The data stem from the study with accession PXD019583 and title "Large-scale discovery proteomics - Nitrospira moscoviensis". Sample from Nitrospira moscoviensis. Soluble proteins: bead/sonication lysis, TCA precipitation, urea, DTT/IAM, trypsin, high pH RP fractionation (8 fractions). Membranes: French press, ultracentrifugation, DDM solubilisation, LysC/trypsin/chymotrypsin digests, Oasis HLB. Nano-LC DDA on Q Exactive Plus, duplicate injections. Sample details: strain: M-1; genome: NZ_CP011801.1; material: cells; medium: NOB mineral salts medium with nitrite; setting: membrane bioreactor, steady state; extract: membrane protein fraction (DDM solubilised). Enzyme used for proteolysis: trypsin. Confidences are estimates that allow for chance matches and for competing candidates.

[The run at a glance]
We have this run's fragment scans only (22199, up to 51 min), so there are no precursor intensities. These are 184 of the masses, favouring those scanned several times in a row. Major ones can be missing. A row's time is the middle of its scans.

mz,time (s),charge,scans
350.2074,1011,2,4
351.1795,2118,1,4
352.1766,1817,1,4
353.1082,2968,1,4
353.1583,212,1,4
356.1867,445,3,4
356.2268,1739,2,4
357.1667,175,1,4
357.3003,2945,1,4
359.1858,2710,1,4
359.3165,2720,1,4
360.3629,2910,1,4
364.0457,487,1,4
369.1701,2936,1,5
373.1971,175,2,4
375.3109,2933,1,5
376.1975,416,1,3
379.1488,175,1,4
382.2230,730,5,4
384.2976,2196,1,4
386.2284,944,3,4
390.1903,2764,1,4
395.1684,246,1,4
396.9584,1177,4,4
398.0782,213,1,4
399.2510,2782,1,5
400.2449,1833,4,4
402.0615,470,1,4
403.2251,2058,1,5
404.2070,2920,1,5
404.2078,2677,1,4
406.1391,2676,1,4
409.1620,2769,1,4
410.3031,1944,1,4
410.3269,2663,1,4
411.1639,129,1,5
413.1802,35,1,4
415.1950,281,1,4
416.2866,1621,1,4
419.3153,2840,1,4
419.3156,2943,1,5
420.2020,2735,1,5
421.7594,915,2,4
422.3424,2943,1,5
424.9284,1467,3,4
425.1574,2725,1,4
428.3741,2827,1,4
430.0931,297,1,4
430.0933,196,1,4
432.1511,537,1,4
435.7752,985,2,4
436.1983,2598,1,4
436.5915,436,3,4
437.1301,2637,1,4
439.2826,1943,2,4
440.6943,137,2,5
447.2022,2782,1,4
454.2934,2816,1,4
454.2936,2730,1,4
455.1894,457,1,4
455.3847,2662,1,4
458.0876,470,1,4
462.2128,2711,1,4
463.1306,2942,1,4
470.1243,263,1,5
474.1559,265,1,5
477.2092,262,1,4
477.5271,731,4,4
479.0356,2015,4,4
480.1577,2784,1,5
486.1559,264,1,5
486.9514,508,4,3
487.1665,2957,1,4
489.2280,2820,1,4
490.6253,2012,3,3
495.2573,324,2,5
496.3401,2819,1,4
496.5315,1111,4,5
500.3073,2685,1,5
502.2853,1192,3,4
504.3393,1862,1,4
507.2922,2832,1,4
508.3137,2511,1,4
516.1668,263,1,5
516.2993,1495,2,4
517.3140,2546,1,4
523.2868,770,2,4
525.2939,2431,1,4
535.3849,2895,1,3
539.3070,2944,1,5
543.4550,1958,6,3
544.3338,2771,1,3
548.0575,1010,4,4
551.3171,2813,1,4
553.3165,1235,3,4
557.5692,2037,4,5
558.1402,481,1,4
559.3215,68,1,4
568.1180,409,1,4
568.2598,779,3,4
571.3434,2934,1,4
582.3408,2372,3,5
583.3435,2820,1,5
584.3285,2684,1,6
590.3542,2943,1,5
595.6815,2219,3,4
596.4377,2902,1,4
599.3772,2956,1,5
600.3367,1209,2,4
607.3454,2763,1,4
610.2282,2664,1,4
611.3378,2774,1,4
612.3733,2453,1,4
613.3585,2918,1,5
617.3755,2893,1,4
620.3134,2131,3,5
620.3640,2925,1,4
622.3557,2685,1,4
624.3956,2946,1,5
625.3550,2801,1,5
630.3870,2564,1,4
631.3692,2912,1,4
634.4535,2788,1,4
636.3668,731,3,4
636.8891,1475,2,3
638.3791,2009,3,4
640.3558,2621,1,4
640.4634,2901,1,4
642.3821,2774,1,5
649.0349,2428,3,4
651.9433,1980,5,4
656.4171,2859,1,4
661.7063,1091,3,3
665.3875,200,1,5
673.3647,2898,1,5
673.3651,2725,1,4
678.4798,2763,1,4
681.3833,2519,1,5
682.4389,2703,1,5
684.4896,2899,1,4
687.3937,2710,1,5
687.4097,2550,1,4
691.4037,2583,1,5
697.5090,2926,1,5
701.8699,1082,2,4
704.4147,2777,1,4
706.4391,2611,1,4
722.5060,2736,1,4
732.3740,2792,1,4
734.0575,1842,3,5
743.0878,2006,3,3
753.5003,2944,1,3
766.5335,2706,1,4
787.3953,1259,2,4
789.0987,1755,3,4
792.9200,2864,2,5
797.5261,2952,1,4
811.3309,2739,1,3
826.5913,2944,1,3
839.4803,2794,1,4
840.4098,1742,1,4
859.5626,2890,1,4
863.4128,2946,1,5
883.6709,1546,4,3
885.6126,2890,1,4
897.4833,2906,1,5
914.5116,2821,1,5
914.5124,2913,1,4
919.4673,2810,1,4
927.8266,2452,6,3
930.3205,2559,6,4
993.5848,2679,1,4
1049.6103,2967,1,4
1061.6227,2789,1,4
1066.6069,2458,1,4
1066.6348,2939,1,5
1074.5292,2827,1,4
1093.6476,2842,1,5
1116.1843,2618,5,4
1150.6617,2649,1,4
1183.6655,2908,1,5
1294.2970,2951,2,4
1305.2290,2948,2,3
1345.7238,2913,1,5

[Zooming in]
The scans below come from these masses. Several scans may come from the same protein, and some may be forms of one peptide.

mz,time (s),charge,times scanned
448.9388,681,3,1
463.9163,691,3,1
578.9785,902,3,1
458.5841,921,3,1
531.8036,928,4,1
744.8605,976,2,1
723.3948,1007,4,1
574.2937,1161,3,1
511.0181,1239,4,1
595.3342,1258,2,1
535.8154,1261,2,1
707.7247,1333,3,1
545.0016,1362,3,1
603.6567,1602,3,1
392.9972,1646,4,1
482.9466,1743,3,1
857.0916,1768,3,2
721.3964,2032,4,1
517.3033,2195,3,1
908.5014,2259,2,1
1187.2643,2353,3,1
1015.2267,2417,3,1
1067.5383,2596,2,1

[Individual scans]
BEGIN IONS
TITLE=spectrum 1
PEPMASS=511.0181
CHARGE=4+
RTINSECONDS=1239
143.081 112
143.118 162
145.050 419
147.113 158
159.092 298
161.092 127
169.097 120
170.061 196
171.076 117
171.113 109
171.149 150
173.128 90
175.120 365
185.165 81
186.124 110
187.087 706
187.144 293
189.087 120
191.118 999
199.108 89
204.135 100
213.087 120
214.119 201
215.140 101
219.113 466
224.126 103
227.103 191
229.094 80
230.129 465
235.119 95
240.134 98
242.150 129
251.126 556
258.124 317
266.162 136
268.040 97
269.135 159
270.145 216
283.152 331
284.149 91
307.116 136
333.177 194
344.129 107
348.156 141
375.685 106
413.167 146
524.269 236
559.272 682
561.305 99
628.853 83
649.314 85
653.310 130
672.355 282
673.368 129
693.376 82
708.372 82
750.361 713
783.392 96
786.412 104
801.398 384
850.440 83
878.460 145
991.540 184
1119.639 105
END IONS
First choice: AWVNNEAHKLKPEMFAR (confidence 0.99)
From: Putative Acriflavine resistance protein A (NITMOv2_2411, A0A0K2GCZ0)
Peak annotations:
* 175.12 = y1
* 524.27 = y4
* 653.31 = y5
* 750.36 = y6
* 375.69 = y6^2+
* 878.46 = y7
* 991.54 = y8
* 1119.64 = y9
* 628.85 = y10^2+
* 258.12 = b2
* 230.13 = a2
* 159.09 = immonium W

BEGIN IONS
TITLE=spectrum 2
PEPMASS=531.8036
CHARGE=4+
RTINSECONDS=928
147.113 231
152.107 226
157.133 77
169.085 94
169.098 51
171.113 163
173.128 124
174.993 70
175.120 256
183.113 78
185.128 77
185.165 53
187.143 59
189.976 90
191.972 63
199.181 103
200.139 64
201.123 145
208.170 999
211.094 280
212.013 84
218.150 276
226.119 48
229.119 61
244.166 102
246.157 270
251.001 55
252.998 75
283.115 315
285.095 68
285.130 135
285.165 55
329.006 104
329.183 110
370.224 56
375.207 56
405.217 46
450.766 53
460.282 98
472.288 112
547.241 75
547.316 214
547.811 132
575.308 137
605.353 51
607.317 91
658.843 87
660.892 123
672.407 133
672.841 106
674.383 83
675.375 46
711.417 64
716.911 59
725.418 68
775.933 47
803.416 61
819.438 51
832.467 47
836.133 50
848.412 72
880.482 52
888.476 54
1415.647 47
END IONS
First choice: ILARQERPEVKEVDIEAK at M+1 (confidence 0.90)
From: Putative Outer membrane efflux protein (NITMOv2_4293, A0A0K2GI97)
Peak annotations:
* 147.11 = y1
* 218.15 = y2
* 460.28 = y4
* 575.31 = y5
* 674.38 = y6
* 803.42 = y7
* 711.42 = b6
* 547.32 = b9^2+
* 660.89 = b11^2+
* 725.42 = b12^2+
* 832.47 = b14^2+
* 200.14 = y2-H2O
* 201.12 = y2-NH3
* 329.18 = y3-H2O
* 716.91 = b12-NH3^2+
* 880.48 = b15-NH3^2+
* 199.18 = a2

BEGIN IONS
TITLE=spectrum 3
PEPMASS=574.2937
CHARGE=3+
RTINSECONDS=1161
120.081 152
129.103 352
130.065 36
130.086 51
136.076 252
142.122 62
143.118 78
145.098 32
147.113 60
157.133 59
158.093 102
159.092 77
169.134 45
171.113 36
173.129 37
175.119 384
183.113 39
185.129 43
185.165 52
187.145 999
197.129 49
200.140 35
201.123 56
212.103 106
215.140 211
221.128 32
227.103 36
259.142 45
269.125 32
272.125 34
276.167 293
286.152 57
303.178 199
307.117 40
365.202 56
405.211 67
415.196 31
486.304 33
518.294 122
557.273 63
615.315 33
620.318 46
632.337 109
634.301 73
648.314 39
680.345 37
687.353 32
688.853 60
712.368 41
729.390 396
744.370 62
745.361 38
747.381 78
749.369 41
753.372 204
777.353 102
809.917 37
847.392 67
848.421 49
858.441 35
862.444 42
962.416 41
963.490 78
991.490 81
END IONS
First choice: TLENRTFEPNLETR at M+1 (confidence 0.99)
From: Lipoprotein (NITMOv2_4581, A0A0K2GJC6)
Peak annotations:
* 175.12 = y1
* 276.17 = y2
* 405.21 = y3
* 518.29 = y4
* 632.34 = y5
* 729.39 = y6
* 365.20 = y6^2+
* 858.44 = y7
* 688.85 = y11^2+
* 753.37 = y12^2+
* 809.92 = y13^2+
* 215.14 = b2
* 862.44 = b7
* 991.49 = b8
* 158.09 = y1-NH3
* 259.14 = y2-NH3
* 615.32 = y5-NH3
* 712.37 = y6-NH3
* 680.35 = y11-NH3^2+
* 744.37 = y12-H2O^2+
* 197.13 = b2-H2O
* 187.15 = a2
* 963.49 = a8
* 212.10 = int(PN)
* 227.10 = int(EP)
* 120.08 = immonium F

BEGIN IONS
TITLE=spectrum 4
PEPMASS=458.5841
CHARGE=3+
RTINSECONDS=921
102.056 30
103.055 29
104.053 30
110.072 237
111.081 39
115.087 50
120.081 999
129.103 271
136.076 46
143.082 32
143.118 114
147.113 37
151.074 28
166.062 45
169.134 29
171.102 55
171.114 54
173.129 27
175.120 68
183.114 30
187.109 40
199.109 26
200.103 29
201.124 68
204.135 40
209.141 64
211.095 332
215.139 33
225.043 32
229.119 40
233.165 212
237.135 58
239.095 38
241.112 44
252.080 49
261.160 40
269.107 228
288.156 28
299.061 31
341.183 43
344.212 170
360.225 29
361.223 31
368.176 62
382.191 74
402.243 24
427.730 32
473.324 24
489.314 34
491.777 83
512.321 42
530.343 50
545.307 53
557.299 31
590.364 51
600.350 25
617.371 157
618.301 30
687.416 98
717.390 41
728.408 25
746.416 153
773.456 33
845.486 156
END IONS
First choice: FLMHVESGGLRK (confidence 0.99)
From: Lipoprotein (NITMOv2_4581, A0A0K2GJC6)
Peak annotations:
* 147.11 = y1
* 473.32 = y4
* 530.34 = y5
* 617.37 = y6
* 746.42 = y7
* 845.49 = y8
* 491.78 = y9^2+
* 557.30 = y10^2+
* 261.16 = b2
* 129.10 = y1-H2O
* 600.35 = y6-NH3
* 728.41 = y7-H2O
* 233.17 = a2
* 143.12 = int(GL-CO)
* 171.11 = int(GL)
* 201.12 = int(VE-CO)
* 209.14 = int(HV-CO)
* 229.12 = int(VE)
* 237.14 = int(HV)
* 241.11 = int(MH-CO)
* 269.11 = int(MH)
* 368.18 = int(MHV)
* 382.19 = int(LMH)
* 102.06 = immonium E
* 104.05 = immonium M
* 110.07 = immonium H
* 120.08 = immonium F

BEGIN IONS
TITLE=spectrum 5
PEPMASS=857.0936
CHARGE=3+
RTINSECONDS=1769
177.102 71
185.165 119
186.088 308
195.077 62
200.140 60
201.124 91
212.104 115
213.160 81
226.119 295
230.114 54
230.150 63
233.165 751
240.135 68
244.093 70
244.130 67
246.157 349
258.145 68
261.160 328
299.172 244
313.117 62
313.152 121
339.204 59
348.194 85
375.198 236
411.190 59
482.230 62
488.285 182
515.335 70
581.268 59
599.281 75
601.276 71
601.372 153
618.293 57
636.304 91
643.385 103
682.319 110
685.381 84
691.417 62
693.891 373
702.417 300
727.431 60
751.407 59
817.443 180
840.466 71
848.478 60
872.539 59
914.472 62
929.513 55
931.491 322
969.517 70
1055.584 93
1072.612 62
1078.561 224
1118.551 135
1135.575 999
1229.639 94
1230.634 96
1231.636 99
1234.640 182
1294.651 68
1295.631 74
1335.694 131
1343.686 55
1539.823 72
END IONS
First choice: FISSSNPQSGTQTVGFNDTLIEAR (confidence 0.99)
From: Putative Outer membrane efflux protein (NITMOv2_4293, A0A0K2GI97)
Peak annotations:
* 246.16 = y2
* 375.20 = y3
* 488.29 = y4
* 601.37 = y5
* 702.42 = y6
* 817.44 = y7
* 931.49 = y8
* 1078.56 = y9
* 1135.58 = y10
* 1234.64 = y11
* 1335.69 = y12
* 261.16 = b2
* 348.19 = b3
* 636.30 = b6
* 685.38 = y6-NH3
* 914.47 = y8-NH3
* 1118.55 = y10-NH3
* 618.29 = b6-H2O
* 233.17 = a2
* 201.12 = int(IS)
* 212.10 = int(NP)
* 226.12 = int(PQ)
* 230.11 = int(TQ)
* 240.14 = int(TVG-H2O)
* 258.15 = int(TVG)
* 313.15 = int(PQS)
* 599.28 = int(PQSGTQ)

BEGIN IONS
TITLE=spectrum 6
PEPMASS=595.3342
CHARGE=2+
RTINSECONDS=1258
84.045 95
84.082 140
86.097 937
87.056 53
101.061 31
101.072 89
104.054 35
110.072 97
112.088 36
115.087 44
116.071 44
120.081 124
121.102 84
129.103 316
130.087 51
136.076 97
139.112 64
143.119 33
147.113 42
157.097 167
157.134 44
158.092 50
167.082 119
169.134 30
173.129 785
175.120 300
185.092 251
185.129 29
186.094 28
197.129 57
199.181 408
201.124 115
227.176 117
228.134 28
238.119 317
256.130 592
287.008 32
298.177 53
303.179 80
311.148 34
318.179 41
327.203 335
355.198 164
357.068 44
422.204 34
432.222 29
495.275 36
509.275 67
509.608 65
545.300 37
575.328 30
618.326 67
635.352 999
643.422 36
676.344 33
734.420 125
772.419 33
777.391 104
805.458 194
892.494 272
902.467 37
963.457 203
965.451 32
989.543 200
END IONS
First choice: SLPSAVPVTYR (confidence 0.99)
From: Putative Outer membrane efflux protein (NITMOv2_4293, A0A0K2GI97)
Peak annotations:
* 175.12 = y1
* 635.35 = y5
* 318.18 = y5^2+
* 734.42 = y6
* 805.46 = y7
* 892.49 = y8
* 989.54 = y9
* 495.28 = y9^2+
* 201.12 = b2
* 298.18 = b3
* 158.09 = y1-NH3
* 422.20 = y3-NH3
* 618.33 = y5-NH3
* 173.13 = a2
* 157.10 = int(PS-CO)
* 167.08 = int(PS-H2O)
* 169.13 = int(VP-CO)
* 185.09 = int(PS)
* 197.13 = int(VP)
* 238.12 = int(PSA-H2O)
* 256.13 = int(PSA)
* 355.20 = int(PSAV)
* 86.10 = immonium L/I
* 112.09 = immonium R-NH3
* 136.08 = immonium Y
* 186.09 = int(PS) 13C
Likely interfering peptide: LIADTMIEQR/2 at m/z 595.31, with b2 227.18, y2 303.18, y3 432.22, y5 676.34, y6 777.39, y8 963.46

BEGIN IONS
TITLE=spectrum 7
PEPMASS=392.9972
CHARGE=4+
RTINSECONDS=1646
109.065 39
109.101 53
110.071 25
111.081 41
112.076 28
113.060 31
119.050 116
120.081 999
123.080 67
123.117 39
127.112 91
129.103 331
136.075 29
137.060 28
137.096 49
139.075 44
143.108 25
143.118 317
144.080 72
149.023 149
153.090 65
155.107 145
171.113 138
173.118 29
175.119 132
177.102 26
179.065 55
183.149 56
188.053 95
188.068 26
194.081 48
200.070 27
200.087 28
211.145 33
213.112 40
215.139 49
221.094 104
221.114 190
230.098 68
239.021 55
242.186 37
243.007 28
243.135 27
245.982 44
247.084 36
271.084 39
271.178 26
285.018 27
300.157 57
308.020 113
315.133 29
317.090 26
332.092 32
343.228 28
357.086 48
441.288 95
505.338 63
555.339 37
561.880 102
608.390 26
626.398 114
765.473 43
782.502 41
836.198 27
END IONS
First choice: FGLELKVPLLQRR (confidence 0.99)
From: Putative Outer membrane efflux protein (NITMOv2_4293, A0A0K2GI97)
Peak annotations:
* 175.12 = y1
* 343.23 = y5^2+
* 782.50 = y6
* 441.29 = y7^2+
* 505.34 = y8^2+
* 561.88 = y9^2+
* 626.40 = y10^2+
* 555.34 = y4-NH3
* 765.47 = y6-NH3
* 177.10 = a2
* 300.16 = int(GLE)
* 608.39 = int(PLLQR)
* 120.08 = immonium F

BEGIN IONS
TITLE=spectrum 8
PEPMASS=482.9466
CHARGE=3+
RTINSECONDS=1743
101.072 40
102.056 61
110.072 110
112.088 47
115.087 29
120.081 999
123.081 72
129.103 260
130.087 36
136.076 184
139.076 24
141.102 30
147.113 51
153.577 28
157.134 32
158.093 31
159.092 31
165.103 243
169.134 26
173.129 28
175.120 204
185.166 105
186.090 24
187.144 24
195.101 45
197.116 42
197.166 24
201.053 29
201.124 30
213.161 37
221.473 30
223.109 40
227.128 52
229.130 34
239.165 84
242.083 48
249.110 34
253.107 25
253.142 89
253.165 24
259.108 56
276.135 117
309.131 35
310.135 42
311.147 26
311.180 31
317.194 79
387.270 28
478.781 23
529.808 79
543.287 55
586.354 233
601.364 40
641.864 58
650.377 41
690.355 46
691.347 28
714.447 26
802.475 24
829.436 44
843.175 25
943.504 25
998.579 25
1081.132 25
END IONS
First choice: FQLVLRFPEAAR (confidence 0.99)
From: Cation efflux system protein CzcA (czcA, A0A0K2GHG2)
Peak annotations:
* 175.12 = y1
* 317.19 = y3
* 543.29 = y5
* 690.36 = y6
* 529.81 = y9^2+
* 586.35 = y10^2+
* 650.38 = y11^2+
* 276.14 = b2
* 601.36 = b5
* 158.09 = y1-NH3
* 229.13 = y2-NH3
* 829.44 = y7-NH3
* 641.86 = y11-NH3^2+
* 259.11 = b2-NH3
* 185.17 = int(LV-CO)
* 213.16 = int(LV)
* 101.07 = immonium Q
* 102.06 = immonium E
* 112.09 = immonium R-NH3
* 120.08 = immonium F

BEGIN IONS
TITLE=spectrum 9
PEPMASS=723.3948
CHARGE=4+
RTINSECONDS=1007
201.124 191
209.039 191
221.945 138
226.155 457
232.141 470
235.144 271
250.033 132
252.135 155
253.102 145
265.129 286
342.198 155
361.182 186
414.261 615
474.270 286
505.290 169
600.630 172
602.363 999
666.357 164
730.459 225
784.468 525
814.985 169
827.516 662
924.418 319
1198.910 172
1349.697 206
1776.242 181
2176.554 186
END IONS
First choice: no confident match

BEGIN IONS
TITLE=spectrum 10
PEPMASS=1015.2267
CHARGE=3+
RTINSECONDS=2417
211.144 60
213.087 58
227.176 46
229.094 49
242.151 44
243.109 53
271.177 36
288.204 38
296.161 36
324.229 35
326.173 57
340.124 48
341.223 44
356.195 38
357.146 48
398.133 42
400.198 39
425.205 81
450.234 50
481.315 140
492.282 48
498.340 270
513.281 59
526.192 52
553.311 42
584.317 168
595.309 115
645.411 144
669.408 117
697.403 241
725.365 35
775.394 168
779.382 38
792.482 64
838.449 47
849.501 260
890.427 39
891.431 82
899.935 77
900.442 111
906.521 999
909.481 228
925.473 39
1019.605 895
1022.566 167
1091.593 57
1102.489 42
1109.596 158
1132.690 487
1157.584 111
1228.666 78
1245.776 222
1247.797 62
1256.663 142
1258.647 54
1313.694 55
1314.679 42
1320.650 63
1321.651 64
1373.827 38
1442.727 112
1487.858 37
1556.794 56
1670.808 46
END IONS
First choice: AIGDARIPDLSFGENNQLILGGFFPLLR (confidence 0.90)
From: Putative Outer membrane efflux protein (NITMOv2_4293, A0A0K2GI97)
Peak annotations:
* 288.20 = y2
* 498.34 = y4
* 645.41 = y5
* 792.48 = y6
* 849.50 = y7
* 906.52 = y8
* 1019.61 = y9
* 1132.69 = y10
* 1245.78 = y11
* 1373.83 = y12
* 242.15 = b3
* 584.32 = b6
* 697.40 = b7
* 909.48 = b9
* 1022.57 = b10
* 1109.60 = b11
* 1256.66 = b12
* 1313.69 = b13
* 1442.73 = b14
* 1670.81 = b16
* 899.94 = b17^2+
* 271.18 = y2-NH3
* 481.32 = y4-NH3
* 1091.59 = b11-H2O
* 891.43 = b17-NH3^2+
* 669.41 = a7
* 1228.67 = a12
* 211.14 = int(IP)
* 213.09 = int(PD)
* 227.18 = int(LI)
* 229.09 = int(NN)
* 243.11 = int(NQ)
* 324.23 = int(PLL)
* 326.17 = int(IPD)
* 356.20 = int(NQL)
* 400.20 = int(GDAR)
* 900.44 = b17^2+ 13C

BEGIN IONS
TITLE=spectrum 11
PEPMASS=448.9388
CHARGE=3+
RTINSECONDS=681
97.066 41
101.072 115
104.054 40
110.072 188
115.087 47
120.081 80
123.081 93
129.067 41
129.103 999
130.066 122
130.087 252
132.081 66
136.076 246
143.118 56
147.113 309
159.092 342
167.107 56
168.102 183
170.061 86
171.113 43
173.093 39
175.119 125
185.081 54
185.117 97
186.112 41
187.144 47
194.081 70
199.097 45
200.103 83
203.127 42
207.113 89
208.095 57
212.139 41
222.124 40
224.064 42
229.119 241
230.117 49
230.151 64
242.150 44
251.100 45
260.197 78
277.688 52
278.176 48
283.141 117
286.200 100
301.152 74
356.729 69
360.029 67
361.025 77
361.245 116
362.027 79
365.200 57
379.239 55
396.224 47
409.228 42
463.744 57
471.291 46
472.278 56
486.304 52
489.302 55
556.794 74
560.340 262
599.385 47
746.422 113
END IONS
First choice: TKKQIWAQTIK (confidence 0.99)
From: Lipoprotein (NITMOv2_4581, A0A0K2GJC6)
Peak annotations:
* 147.11 = y1
* 260.20 = y2
* 361.25 = y3
* 489.30 = y4
* 560.34 = y5
* 746.42 = y6
* 230.15 = b2
* 486.30 = b4
* 599.39 = b5
* 129.10 = y1-H2O
* 130.09 = y1-NH3
* 471.29 = y4-H2O
* 472.28 = y4-NH3
* 365.20 = y6-NH3^2+
* 212.14 = b2-H2O
* 171.11 = b3-NH3^2+
* 283.14 = int(AQT-H2O)
* 301.15 = int(AQT)
* 101.07 = immonium Q
* 159.09 = immonium W

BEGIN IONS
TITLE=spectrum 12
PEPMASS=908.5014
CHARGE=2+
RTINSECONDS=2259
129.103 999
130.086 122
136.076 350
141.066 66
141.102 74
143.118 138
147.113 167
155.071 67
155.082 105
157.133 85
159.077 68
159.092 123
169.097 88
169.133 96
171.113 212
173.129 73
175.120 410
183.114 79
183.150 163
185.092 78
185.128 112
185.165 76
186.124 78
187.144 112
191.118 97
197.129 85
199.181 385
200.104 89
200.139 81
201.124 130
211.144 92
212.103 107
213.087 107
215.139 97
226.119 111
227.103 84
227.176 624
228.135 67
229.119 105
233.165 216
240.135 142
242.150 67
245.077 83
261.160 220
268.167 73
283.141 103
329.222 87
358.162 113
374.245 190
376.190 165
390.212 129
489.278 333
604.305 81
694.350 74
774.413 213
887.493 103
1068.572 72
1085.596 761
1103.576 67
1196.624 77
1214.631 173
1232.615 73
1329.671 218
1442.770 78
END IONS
First choice: ILFLDEPTLGLDVQSR (confidence 0.99)
From: Daunorubicin/doxorubicin resistance ATP-binding protein DrrA (drrA, A0A0K2G7I3)
Peak annotations:
* 175.12 = y1
* 390.21 = y3
* 489.28 = y4
* 604.31 = y5
* 774.41 = y7
* 887.49 = y8
* 1085.60 = y10
* 1214.63 = y11
* 1329.67 = y12
* 1442.77 = y13
* 227.18 = b2
* 374.25 = b3
* 1068.57 = y10-NH3
* 1196.62 = y11-H2O
* 199.18 = a2
* 358.16 = int(LDE)
* 376.19 = int(FLD)

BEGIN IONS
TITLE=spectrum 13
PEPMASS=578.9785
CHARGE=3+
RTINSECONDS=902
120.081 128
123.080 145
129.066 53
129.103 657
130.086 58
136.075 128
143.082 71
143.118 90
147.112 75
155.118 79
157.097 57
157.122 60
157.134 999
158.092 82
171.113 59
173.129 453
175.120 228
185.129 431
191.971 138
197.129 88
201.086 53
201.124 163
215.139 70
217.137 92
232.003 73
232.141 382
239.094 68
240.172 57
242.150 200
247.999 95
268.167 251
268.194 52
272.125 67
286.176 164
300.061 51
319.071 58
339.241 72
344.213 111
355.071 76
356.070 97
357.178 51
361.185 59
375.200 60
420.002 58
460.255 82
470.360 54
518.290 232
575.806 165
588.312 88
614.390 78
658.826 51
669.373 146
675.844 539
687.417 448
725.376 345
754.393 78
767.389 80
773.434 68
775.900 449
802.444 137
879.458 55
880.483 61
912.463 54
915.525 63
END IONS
First choice: ALTVAEDRYKQVEGR (confidence 0.99)
From: Putative Outer membrane efflux protein (NITMOv2_4293, A0A0K2GI97)
Peak annotations:
* 175.12 = y1
* 232.14 = y2
* 361.19 = y3
* 460.26 = y4
* 588.31 = y5
* 518.29 = y8^2+
* 575.81 = y9^2+
* 675.84 = y11^2+
* 725.38 = y12^2+
* 775.90 = y13^2+
* 185.13 = b2
* 286.18 = b3
* 158.09 = y1-NH3
* 767.39 = y13-NH3^2+
* 268.17 = b3-H2O
* 157.13 = a2
* 143.12 = int(VA-CO)
* 171.11 = int(VA)
* 173.13 = int(TV-CO)
* 197.13 = int(LT-H2O)
* 201.09 = int(AE)
* 201.12 = int(TV)
* 215.14 = int(LT)
* 357.18 = int(QVE)
* 136.08 = immonium Y
Likely interfering peptide: AGIIDPTKVSR/2 at m/z 578.84, with b2 129.07, b3 242.15, y6 687.42, y7 802.44, y8 915.53

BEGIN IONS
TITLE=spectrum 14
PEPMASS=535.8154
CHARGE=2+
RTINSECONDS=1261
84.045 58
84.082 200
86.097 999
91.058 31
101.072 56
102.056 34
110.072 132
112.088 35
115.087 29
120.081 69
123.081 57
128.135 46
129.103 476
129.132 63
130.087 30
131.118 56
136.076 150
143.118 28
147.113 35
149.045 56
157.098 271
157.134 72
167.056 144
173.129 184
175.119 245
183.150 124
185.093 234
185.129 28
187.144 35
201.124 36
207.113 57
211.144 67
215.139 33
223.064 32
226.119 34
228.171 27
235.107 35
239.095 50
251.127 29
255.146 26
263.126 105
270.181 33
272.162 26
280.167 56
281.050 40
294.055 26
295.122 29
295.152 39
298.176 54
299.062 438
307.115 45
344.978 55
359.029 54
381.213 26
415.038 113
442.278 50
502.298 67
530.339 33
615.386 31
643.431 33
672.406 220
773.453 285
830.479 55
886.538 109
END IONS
First choice: SPLTGIVVER (confidence 0.99)
From: Putative Acriflavine resistance protein A (NITMOv2_2411, A0A0K2GCZ0)
Peak annotations:
* 175.12 = y1
* 502.30 = y4
* 615.39 = y5
* 672.41 = y6
* 773.45 = y7
* 886.54 = y8
* 185.09 = b2
* 298.18 = b3
* 280.17 = b3-H2O
* 381.21 = b4-H2O
* 157.10 = a2
* 270.18 = a3
* 183.15 = int(PL-CO)
* 187.14 = int(LT-CO)
* 211.14 = int(PL)
* 215.14 = int(LT)
* 272.16 = int(LTG)
* 84.05 = immonium E-H2O
* 86.10 = immonium L/I
* 102.06 = immonium E
* 112.09 = immonium R-NH3

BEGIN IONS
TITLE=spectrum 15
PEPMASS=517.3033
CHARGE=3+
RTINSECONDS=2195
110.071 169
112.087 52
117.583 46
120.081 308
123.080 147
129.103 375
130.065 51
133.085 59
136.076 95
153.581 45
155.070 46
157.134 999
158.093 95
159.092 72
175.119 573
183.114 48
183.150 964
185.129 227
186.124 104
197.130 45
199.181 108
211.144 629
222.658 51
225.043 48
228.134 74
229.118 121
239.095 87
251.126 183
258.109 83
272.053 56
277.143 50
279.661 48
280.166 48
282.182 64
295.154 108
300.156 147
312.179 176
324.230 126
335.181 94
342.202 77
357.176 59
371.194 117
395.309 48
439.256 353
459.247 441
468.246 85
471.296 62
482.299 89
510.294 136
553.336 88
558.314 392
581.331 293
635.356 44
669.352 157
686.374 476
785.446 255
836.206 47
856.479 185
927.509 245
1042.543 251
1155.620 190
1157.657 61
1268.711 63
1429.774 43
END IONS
First choice: ALPLLDAAVQVFHR (confidence 0.99)
From: Uncharacterized protein (NITMOv2_2441, A0A0K2GDA6)
Peak annotations:
* 175.12 = y1
* 312.18 = y2
* 459.25 = y3
* 558.31 = y4
* 279.66 = y4^2+
* 686.37 = y5
* 785.45 = y6
* 856.48 = y7
* 927.51 = y8
* 1042.54 = y9
* 1155.62 = y10
* 1268.71 = y11
* 185.13 = b2
* 282.18 = b3
* 158.09 = y1-NH3
* 295.15 = y2-NH3
* 669.35 = y5-NH3
* 335.18 = y5-NH3^2+
* 157.13 = a2
* 183.15 = int(LP-CO)
* 211.14 = int(LP)
* 228.13 = int(VQ)
* 229.12 = int(LD)
* 258.11 = int(DAA)
* 300.16 = int(LDA)
* 324.23 = int(LPL)
* 342.20 = int(LLD)
* 357.18 = int(DAAV)
* 371.19 = int(LDAA)
* 439.26 = int(PLLD)
* 510.29 = int(PLLDA)
* 581.33 = int(PLLDAA)
* 110.07 = immonium H
* 112.09 = immonium R-NH3
* 120.08 = immonium F

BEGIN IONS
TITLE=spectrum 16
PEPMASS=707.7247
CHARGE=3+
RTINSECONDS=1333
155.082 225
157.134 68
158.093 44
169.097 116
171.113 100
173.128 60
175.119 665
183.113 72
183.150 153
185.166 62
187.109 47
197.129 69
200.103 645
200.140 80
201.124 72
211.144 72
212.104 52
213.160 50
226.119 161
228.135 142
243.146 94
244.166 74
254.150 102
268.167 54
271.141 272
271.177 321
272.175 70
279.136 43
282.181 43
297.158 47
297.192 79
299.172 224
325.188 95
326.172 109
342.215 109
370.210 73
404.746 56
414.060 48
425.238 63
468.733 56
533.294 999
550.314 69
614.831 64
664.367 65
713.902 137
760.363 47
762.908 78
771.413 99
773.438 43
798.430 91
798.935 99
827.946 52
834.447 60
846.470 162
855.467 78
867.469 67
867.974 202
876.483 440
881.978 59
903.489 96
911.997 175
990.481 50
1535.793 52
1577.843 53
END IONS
First choice: AGAVAPLDVVEAGQEVQRRR (confidence 0.99)
From: Putative Outer membrane efflux protein (NITMOv2_4293, A0A0K2GI97)
Peak annotations:
* 175.12 = y1
* 244.17 = y3^2+
* 550.31 = y9^2+
* 614.83 = y10^2+
* 664.37 = y11^2+
* 713.90 = y12^2+
* 771.41 = y13^2+
* 876.48 = y15^2+
* 912.00 = y16^2+
* 200.10 = b3
* 299.17 = b4
* 370.21 = b5
* 158.09 = y1-NH3
* 762.91 = y13-NH3^2+
* 867.47 = y15-H2O^2+
* 867.97 = y15-NH3^2+
* 903.49 = y16-NH3^2+
* 271.18 = a4
* 342.22 = a5
* 228.14 = int(GAV)
* 268.17 = int(VAP)
* 282.18 = int(APL)
* 326.17 = int(PLD)
* 425.24 = int(PLDV)

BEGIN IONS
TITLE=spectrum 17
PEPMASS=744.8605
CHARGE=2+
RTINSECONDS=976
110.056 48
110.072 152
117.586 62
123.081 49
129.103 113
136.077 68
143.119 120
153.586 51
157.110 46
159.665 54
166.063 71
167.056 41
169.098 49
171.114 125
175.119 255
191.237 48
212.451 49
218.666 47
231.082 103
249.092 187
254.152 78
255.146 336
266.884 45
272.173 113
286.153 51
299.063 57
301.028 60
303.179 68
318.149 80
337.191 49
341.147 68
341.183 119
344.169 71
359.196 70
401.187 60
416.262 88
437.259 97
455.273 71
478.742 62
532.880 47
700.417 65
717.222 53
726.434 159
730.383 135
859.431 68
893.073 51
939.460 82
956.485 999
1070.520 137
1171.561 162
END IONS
First choice: GLM[Oxidation]TNPENAELQR (confidence 0.99)
From: Putative Outer membrane efflux protein (NITMOv2_4293, A0A0K2GI97)
Peak annotations:
* 175.12 = y1
* 303.18 = y2
* 416.26 = y3
* 730.38 = y6
* 859.43 = y7
* 956.49 = y8
* 478.74 = y8^2+
* 1070.52 = y9
* 1171.56 = y10
* 171.11 = b2
* 318.15 = b3
* 157.11 = y1-H2O
* 286.15 = y2-NH3
* 939.46 = y8-NH3
* 254.15 = b3-CH4SO
* 401.19 = b4-H2O
* 143.12 = a2
* 231.08 = int(M[Oxidation]T-H2O)
* 249.09 = int(M[Oxidation]T)
* 341.15 = int(NPE)

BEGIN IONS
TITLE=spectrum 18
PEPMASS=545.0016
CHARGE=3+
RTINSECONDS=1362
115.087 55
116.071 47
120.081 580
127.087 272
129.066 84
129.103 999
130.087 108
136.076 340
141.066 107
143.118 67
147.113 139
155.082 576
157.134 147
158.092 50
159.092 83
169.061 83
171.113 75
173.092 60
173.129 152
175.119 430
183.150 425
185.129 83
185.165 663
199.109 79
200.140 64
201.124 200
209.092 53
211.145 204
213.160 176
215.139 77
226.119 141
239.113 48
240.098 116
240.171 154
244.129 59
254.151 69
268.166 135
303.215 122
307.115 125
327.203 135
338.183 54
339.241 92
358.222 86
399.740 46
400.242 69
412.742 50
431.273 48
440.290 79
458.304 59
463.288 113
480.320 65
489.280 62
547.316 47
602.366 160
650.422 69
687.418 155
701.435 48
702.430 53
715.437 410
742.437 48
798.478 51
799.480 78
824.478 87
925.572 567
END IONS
First choice: not identified

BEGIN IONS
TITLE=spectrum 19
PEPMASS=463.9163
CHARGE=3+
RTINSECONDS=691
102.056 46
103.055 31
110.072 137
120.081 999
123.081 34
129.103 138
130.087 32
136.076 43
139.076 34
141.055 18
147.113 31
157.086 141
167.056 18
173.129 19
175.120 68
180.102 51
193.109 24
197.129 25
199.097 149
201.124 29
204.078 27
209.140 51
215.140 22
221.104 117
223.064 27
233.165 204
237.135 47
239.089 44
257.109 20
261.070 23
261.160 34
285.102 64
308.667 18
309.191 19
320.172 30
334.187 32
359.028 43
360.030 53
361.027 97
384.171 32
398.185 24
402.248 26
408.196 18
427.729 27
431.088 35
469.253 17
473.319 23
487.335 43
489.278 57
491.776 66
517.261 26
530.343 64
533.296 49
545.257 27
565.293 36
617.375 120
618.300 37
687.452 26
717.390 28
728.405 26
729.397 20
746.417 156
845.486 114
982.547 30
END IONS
Relative to scan 4, this peptide measures about 16.00 Da heavier. Recurring here: that scan's b2, y1, y4, y5, y6, y7, y8 and y9^2+. Shifted by that mass, divided by the ion's charge: scan 4's y10^2+ to 565.29.
First choice: FLM[Oxidation]HVESGGLRK (confidence 0.99)
From: Lipoprotein (NITMOv2_4581, A0A0K2GJC6)
Peak annotations:
* 147.11 = y1
* 473.32 = y4
* 530.34 = y5
* 617.38 = y6
* 309.19 = y6^2+
* 746.42 = y7
* 845.49 = y8
* 982.55 = y9
* 491.78 = y9^2+
* 565.29 = y10^2+
* 261.16 = b2
* 408.20 = b3
* 545.26 = b4
* 129.10 = y1-H2O
* 130.09 = y1-NH3
* 728.41 = y7-H2O
* 729.40 = y7-NH3
* 533.30 = y10-CH4SO^2+
* 233.17 = a2
* 517.26 = a4
* 209.14 = int(HV-CO)
* 237.14 = int(HV)
* 257.11 = int(M[Oxidation]H-CO)
* 285.10 = int(M[Oxidation]H)
* 384.17 = int(M[Oxidation]HV)
* 398.19 = int(LM[Oxidation]H)
* 102.06 = immonium E
* 110.07 = immonium H
* 120.08 = immonium F

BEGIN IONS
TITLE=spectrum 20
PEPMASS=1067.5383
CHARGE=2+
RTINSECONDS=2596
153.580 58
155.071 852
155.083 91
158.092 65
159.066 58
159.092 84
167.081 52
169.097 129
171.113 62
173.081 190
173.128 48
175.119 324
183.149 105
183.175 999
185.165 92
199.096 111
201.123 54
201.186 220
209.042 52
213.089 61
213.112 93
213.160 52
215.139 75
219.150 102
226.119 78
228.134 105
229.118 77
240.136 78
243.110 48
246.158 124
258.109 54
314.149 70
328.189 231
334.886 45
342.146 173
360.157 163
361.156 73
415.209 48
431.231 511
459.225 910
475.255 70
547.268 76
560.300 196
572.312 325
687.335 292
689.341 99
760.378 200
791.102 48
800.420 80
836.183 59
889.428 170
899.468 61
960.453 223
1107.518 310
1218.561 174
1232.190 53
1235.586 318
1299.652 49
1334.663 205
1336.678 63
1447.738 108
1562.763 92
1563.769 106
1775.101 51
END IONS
First choice: [Gln->pyro-Glu]-QTFVLDLVQFAEAEQWAR (confidence 0.99)
From: Uncharacterized protein (NITMOv2_2441, A0A0K2GDA6)
Peak annotations:
* 175.12 = y1
* 246.16 = y2
* 560.30 = y4
* 689.34 = y5
* 760.38 = y6
* 889.43 = y7
* 960.45 = y8
* 1107.52 = y9
* 1235.59 = y10
* 1334.66 = y11
* 1447.74 = y12
* 1562.76 = y13
* 213.09 = b2
* 360.16 = b3
* 459.23 = b4
* 572.31 = b5
* 687.34 = b6
* 800.42 = b7
* 158.09 = y1-NH3
* 415.21 = y3-NH3
* 1218.56 = y10-NH3
* 342.15 = b3-H2O
* 431.23 = a4
* 185.17 = int(VL-CO)
* 201.12 = int(LD-CO)
* 213.16 = int(VL)
* 228.13 = int(VQ)
* 229.12 = int(LD)
* 258.11 = int(EQ)
* 328.19 = int(VLD)
* 475.26 = int(FVLD)
* 159.09 = immonium W
* 1563.77 = y13 13C

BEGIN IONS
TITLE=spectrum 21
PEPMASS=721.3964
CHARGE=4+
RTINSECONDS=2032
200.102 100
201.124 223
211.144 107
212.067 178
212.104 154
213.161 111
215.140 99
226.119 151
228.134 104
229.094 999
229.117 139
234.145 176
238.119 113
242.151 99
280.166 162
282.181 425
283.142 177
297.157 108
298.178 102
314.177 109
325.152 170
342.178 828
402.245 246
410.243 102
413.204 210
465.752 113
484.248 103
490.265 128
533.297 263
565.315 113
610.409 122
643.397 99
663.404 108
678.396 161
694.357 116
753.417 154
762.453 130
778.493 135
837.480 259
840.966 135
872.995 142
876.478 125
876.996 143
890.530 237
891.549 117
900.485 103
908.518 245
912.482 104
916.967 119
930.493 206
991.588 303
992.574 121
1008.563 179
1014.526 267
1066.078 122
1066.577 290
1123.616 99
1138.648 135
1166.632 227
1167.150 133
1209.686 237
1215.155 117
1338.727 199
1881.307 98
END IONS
First choice: NNLLPSLDAEAAPARAPEKFVLGLGYR (confidence 0.90)
From: Putative Outer membrane efflux protein (NITMOv2_4293, A0A0K2GI97)
Peak annotations:
* 565.32 = y5
* 678.40 = y6
* 837.48 = y15^2+
* 873.00 = y16^2+
* 908.52 = y17^2+
* 1008.56 = y19^2+
* 1066.08 = y20^2+
* 229.09 = b2
* 342.18 = b3
* 212.07 = b2-NH3
* 325.15 = b3-NH3
* 228.13 = int(GLG)
* 280.17 = int(LPS-H2O)
* 298.18 = int(LPS)
* 413.20 = int(PSLD)
* 1066.58 = y20^2+ 13C

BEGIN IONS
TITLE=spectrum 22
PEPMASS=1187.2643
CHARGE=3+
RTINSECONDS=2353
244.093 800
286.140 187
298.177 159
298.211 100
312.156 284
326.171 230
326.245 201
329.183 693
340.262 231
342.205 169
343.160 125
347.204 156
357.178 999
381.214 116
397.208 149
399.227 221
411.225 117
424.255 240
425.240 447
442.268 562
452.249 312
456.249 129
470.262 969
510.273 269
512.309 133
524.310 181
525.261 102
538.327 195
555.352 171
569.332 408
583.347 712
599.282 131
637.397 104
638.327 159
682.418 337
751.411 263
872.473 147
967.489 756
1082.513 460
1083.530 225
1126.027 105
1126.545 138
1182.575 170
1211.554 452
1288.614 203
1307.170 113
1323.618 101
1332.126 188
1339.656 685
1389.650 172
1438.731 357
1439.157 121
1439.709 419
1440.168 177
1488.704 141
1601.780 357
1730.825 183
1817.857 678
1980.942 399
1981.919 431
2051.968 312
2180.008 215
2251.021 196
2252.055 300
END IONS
First choice: AGDILLVVDSPDIAQAYSEYVKEDSELQYATR at M+1 (confidence 0.99)
From: Putative Acriflavine resistance protein A (NITMOv2_2411, A0A0K2GCZ0)
Peak annotations:
* 347.20 = y3
* 510.27 = y4
* 638.33 = y5
* 751.41 = y6
* 967.49 = y8
* 1082.51 = y9
* 1211.55 = y10
* 1339.66 = y11
* 1438.73 = y12
* 1601.78 = y13
* 1730.83 = y14
* 1817.86 = y15
* 1980.94 = y16
* 2051.97 = y17
* 2180.01 = y18
* 2251.02 = y19
* 1126.03 = y19^2+
* 1182.58 = y20^2+
* 1288.61 = y22^2+
* 1332.13 = y23^2+
* 1389.65 = y24^2+
* 1439.16 = y25^2+
* 1488.70 = y26^2+
* 244.09 = b3
* 357.18 = b4
* 470.26 = b5
* 583.35 = b6
* 682.42 = b7
* 1323.62 = y23-NH3^2+
* 452.25 = b5-H2O
* 329.18 = a4
* 442.27 = a5
* 555.35 = a6
* 286.14 = int(GDI)
* 326.17 = int(PDI)
* 326.25 = int(LLV)
* 340.26 = int(ILL)
* 342.21 = int(DIL)
* 397.21 = int(PDIA)
* 399.23 = int(GDIL)

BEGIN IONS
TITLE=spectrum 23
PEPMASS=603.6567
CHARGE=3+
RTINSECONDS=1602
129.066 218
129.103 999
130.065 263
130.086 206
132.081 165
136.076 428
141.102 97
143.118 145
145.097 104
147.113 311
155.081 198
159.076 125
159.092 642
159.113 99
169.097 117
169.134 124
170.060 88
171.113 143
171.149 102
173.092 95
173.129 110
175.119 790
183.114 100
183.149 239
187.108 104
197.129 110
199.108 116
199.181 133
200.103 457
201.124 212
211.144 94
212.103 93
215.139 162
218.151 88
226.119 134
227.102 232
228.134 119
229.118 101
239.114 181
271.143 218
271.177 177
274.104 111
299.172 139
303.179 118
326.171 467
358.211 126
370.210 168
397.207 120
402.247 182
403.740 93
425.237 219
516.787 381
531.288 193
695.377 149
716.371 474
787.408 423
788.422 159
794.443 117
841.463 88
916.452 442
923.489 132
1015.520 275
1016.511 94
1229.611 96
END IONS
Relative to scan 16, the neutral mass is about 312.20 Da lighter. The peaks in common include that scan's b3, b4, b5 and y1.
First choice: AGAVAPLDVVEAGQEVQR (confidence 0.99)
From: Putative Outer membrane efflux protein (NITMOv2_4293, A0A0K2GI97)
Peak annotations:
* 175.12 = y1
* 303.18 = y2
* 402.25 = y3
* 531.29 = y4
* 716.37 = y6
* 787.41 = y7
* 916.45 = y8
* 1015.52 = y9
* 1229.61 = y11
* 129.07 = b2
* 200.10 = b3
* 299.17 = b4
* 370.21 = b5
* 695.38 = b8
* 794.44 = b9
* 271.18 = a4
* 228.13 = int(GAV)
* 326.17 = int(PLD)
* 397.21 = int(APLD)

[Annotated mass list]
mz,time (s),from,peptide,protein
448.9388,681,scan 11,TKKQIWAQTIK,Lipoprotein (A0A0K2GJC6)
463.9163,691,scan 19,FLM[Oxidation]HVESGGLRK,Lipoprotein (A0A0K2GJC6)
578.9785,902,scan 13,ALTVAEDRYKQVEGR,Putative Outer membrane efflux protein (A0A0K2GI97)
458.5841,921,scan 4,FLMHVESGGLRK,Lipoprotein (A0A0K2GJC6)
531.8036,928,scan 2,ILARQERPEVKEVDIEAK at M+1,Putative Outer membrane efflux protein (A0A0K2GI97)
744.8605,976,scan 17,GLM[Oxidation]TNPENAELQR,Putative Outer membrane efflux protein (A0A0K2GI97)
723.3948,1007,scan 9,unknown,-
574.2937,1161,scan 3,TLENRTFEPNLETR at M+1,Lipoprotein (A0A0K2GJC6)
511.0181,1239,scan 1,AWVNNEAHKLKPEMFAR,Putative Acriflavine resistance protein A (A0A0K2GCZ0)
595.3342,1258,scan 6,SLPSAVPVTYR,Putative Outer membrane efflux protein (A0A0K2GI97)
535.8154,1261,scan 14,SPLTGIVVER,Putative Acriflavine resistance protein A (A0A0K2GCZ0)
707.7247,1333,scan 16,AGAVAPLDVVEAGQEVQRRR,Putative Outer membrane efflux protein (A0A0K2GI97)
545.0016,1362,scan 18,unknown,-
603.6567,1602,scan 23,AGAVAPLDVVEAGQEVQR,Putative Outer membrane efflux protein (A0A0K2GI97)
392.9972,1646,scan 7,FGLELKVPLLQRR,Putative Outer membrane efflux protein (A0A0K2GI97)
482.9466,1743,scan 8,FQLVLRFPEAAR,czcA
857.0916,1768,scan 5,FISSSNPQSGTQTVGFNDTLIEAR,Putative Outer membrane efflux protein (A0A0K2GI97)
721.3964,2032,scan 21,NNLLPSLDAEAAPARAPEKFVLGLGYR,Putative Outer membrane efflux protein (A0A0K2GI97)
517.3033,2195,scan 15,ALPLLDAAVQVFHR,Uncharacterized protein (A0A0K2GDA6)
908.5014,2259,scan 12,ILFLDEPTLGLDVQSR,drrA
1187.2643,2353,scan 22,AGDILLVVDSPDIAQAYSEYVKEDSELQYATR at M+1,Putative Acriflavine resistance protein A (A0A0K2GCZ0)
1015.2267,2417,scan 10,AIGDARIPDLSFGENNQLILGGFFPLLR,Putative Outer membrane efflux protein (A0A0K2GI97)
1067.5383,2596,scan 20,[Gln->pyro-Glu]-QTFVLDLVQFAEAEQWAR,Uncharacterized protein (A0A0K2GDA6)

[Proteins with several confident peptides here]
- Scans 1, 14 and 22: 3 peptides of Putative Acriflavine resistance protein A (NITMOv2_2411, A0A0K2GCZ0). These scans cover residues 110-141, 208-217 and 296-312 of its 392 residues.
- Scans 2, 5, 6, 7, 10, 13, 16, 17, 21 and 23: 10 peptides of Putative Outer membrane efflux protein (NITMOv2_4293, A0A0K2GI97). These scans cover residues 88-111, 125-165, 208-222, 225-244, 299-316, 327-366 and 479-489 of its 492 residues.
- Scans 3, 4, 11 and 19: 3 peptides of Lipoprotein (NITMOv2_4581, A0A0K2GJC6). These scans cover residues 61-74, 139-149 and 186-197 of its 209 residues.
- Scans 15 and 20: 2 peptides of Uncharacterized protein (NITMOv2_2441, A0A0K2GDA6). These scans cover residues 98-115 and 118-131 of its 284 residues.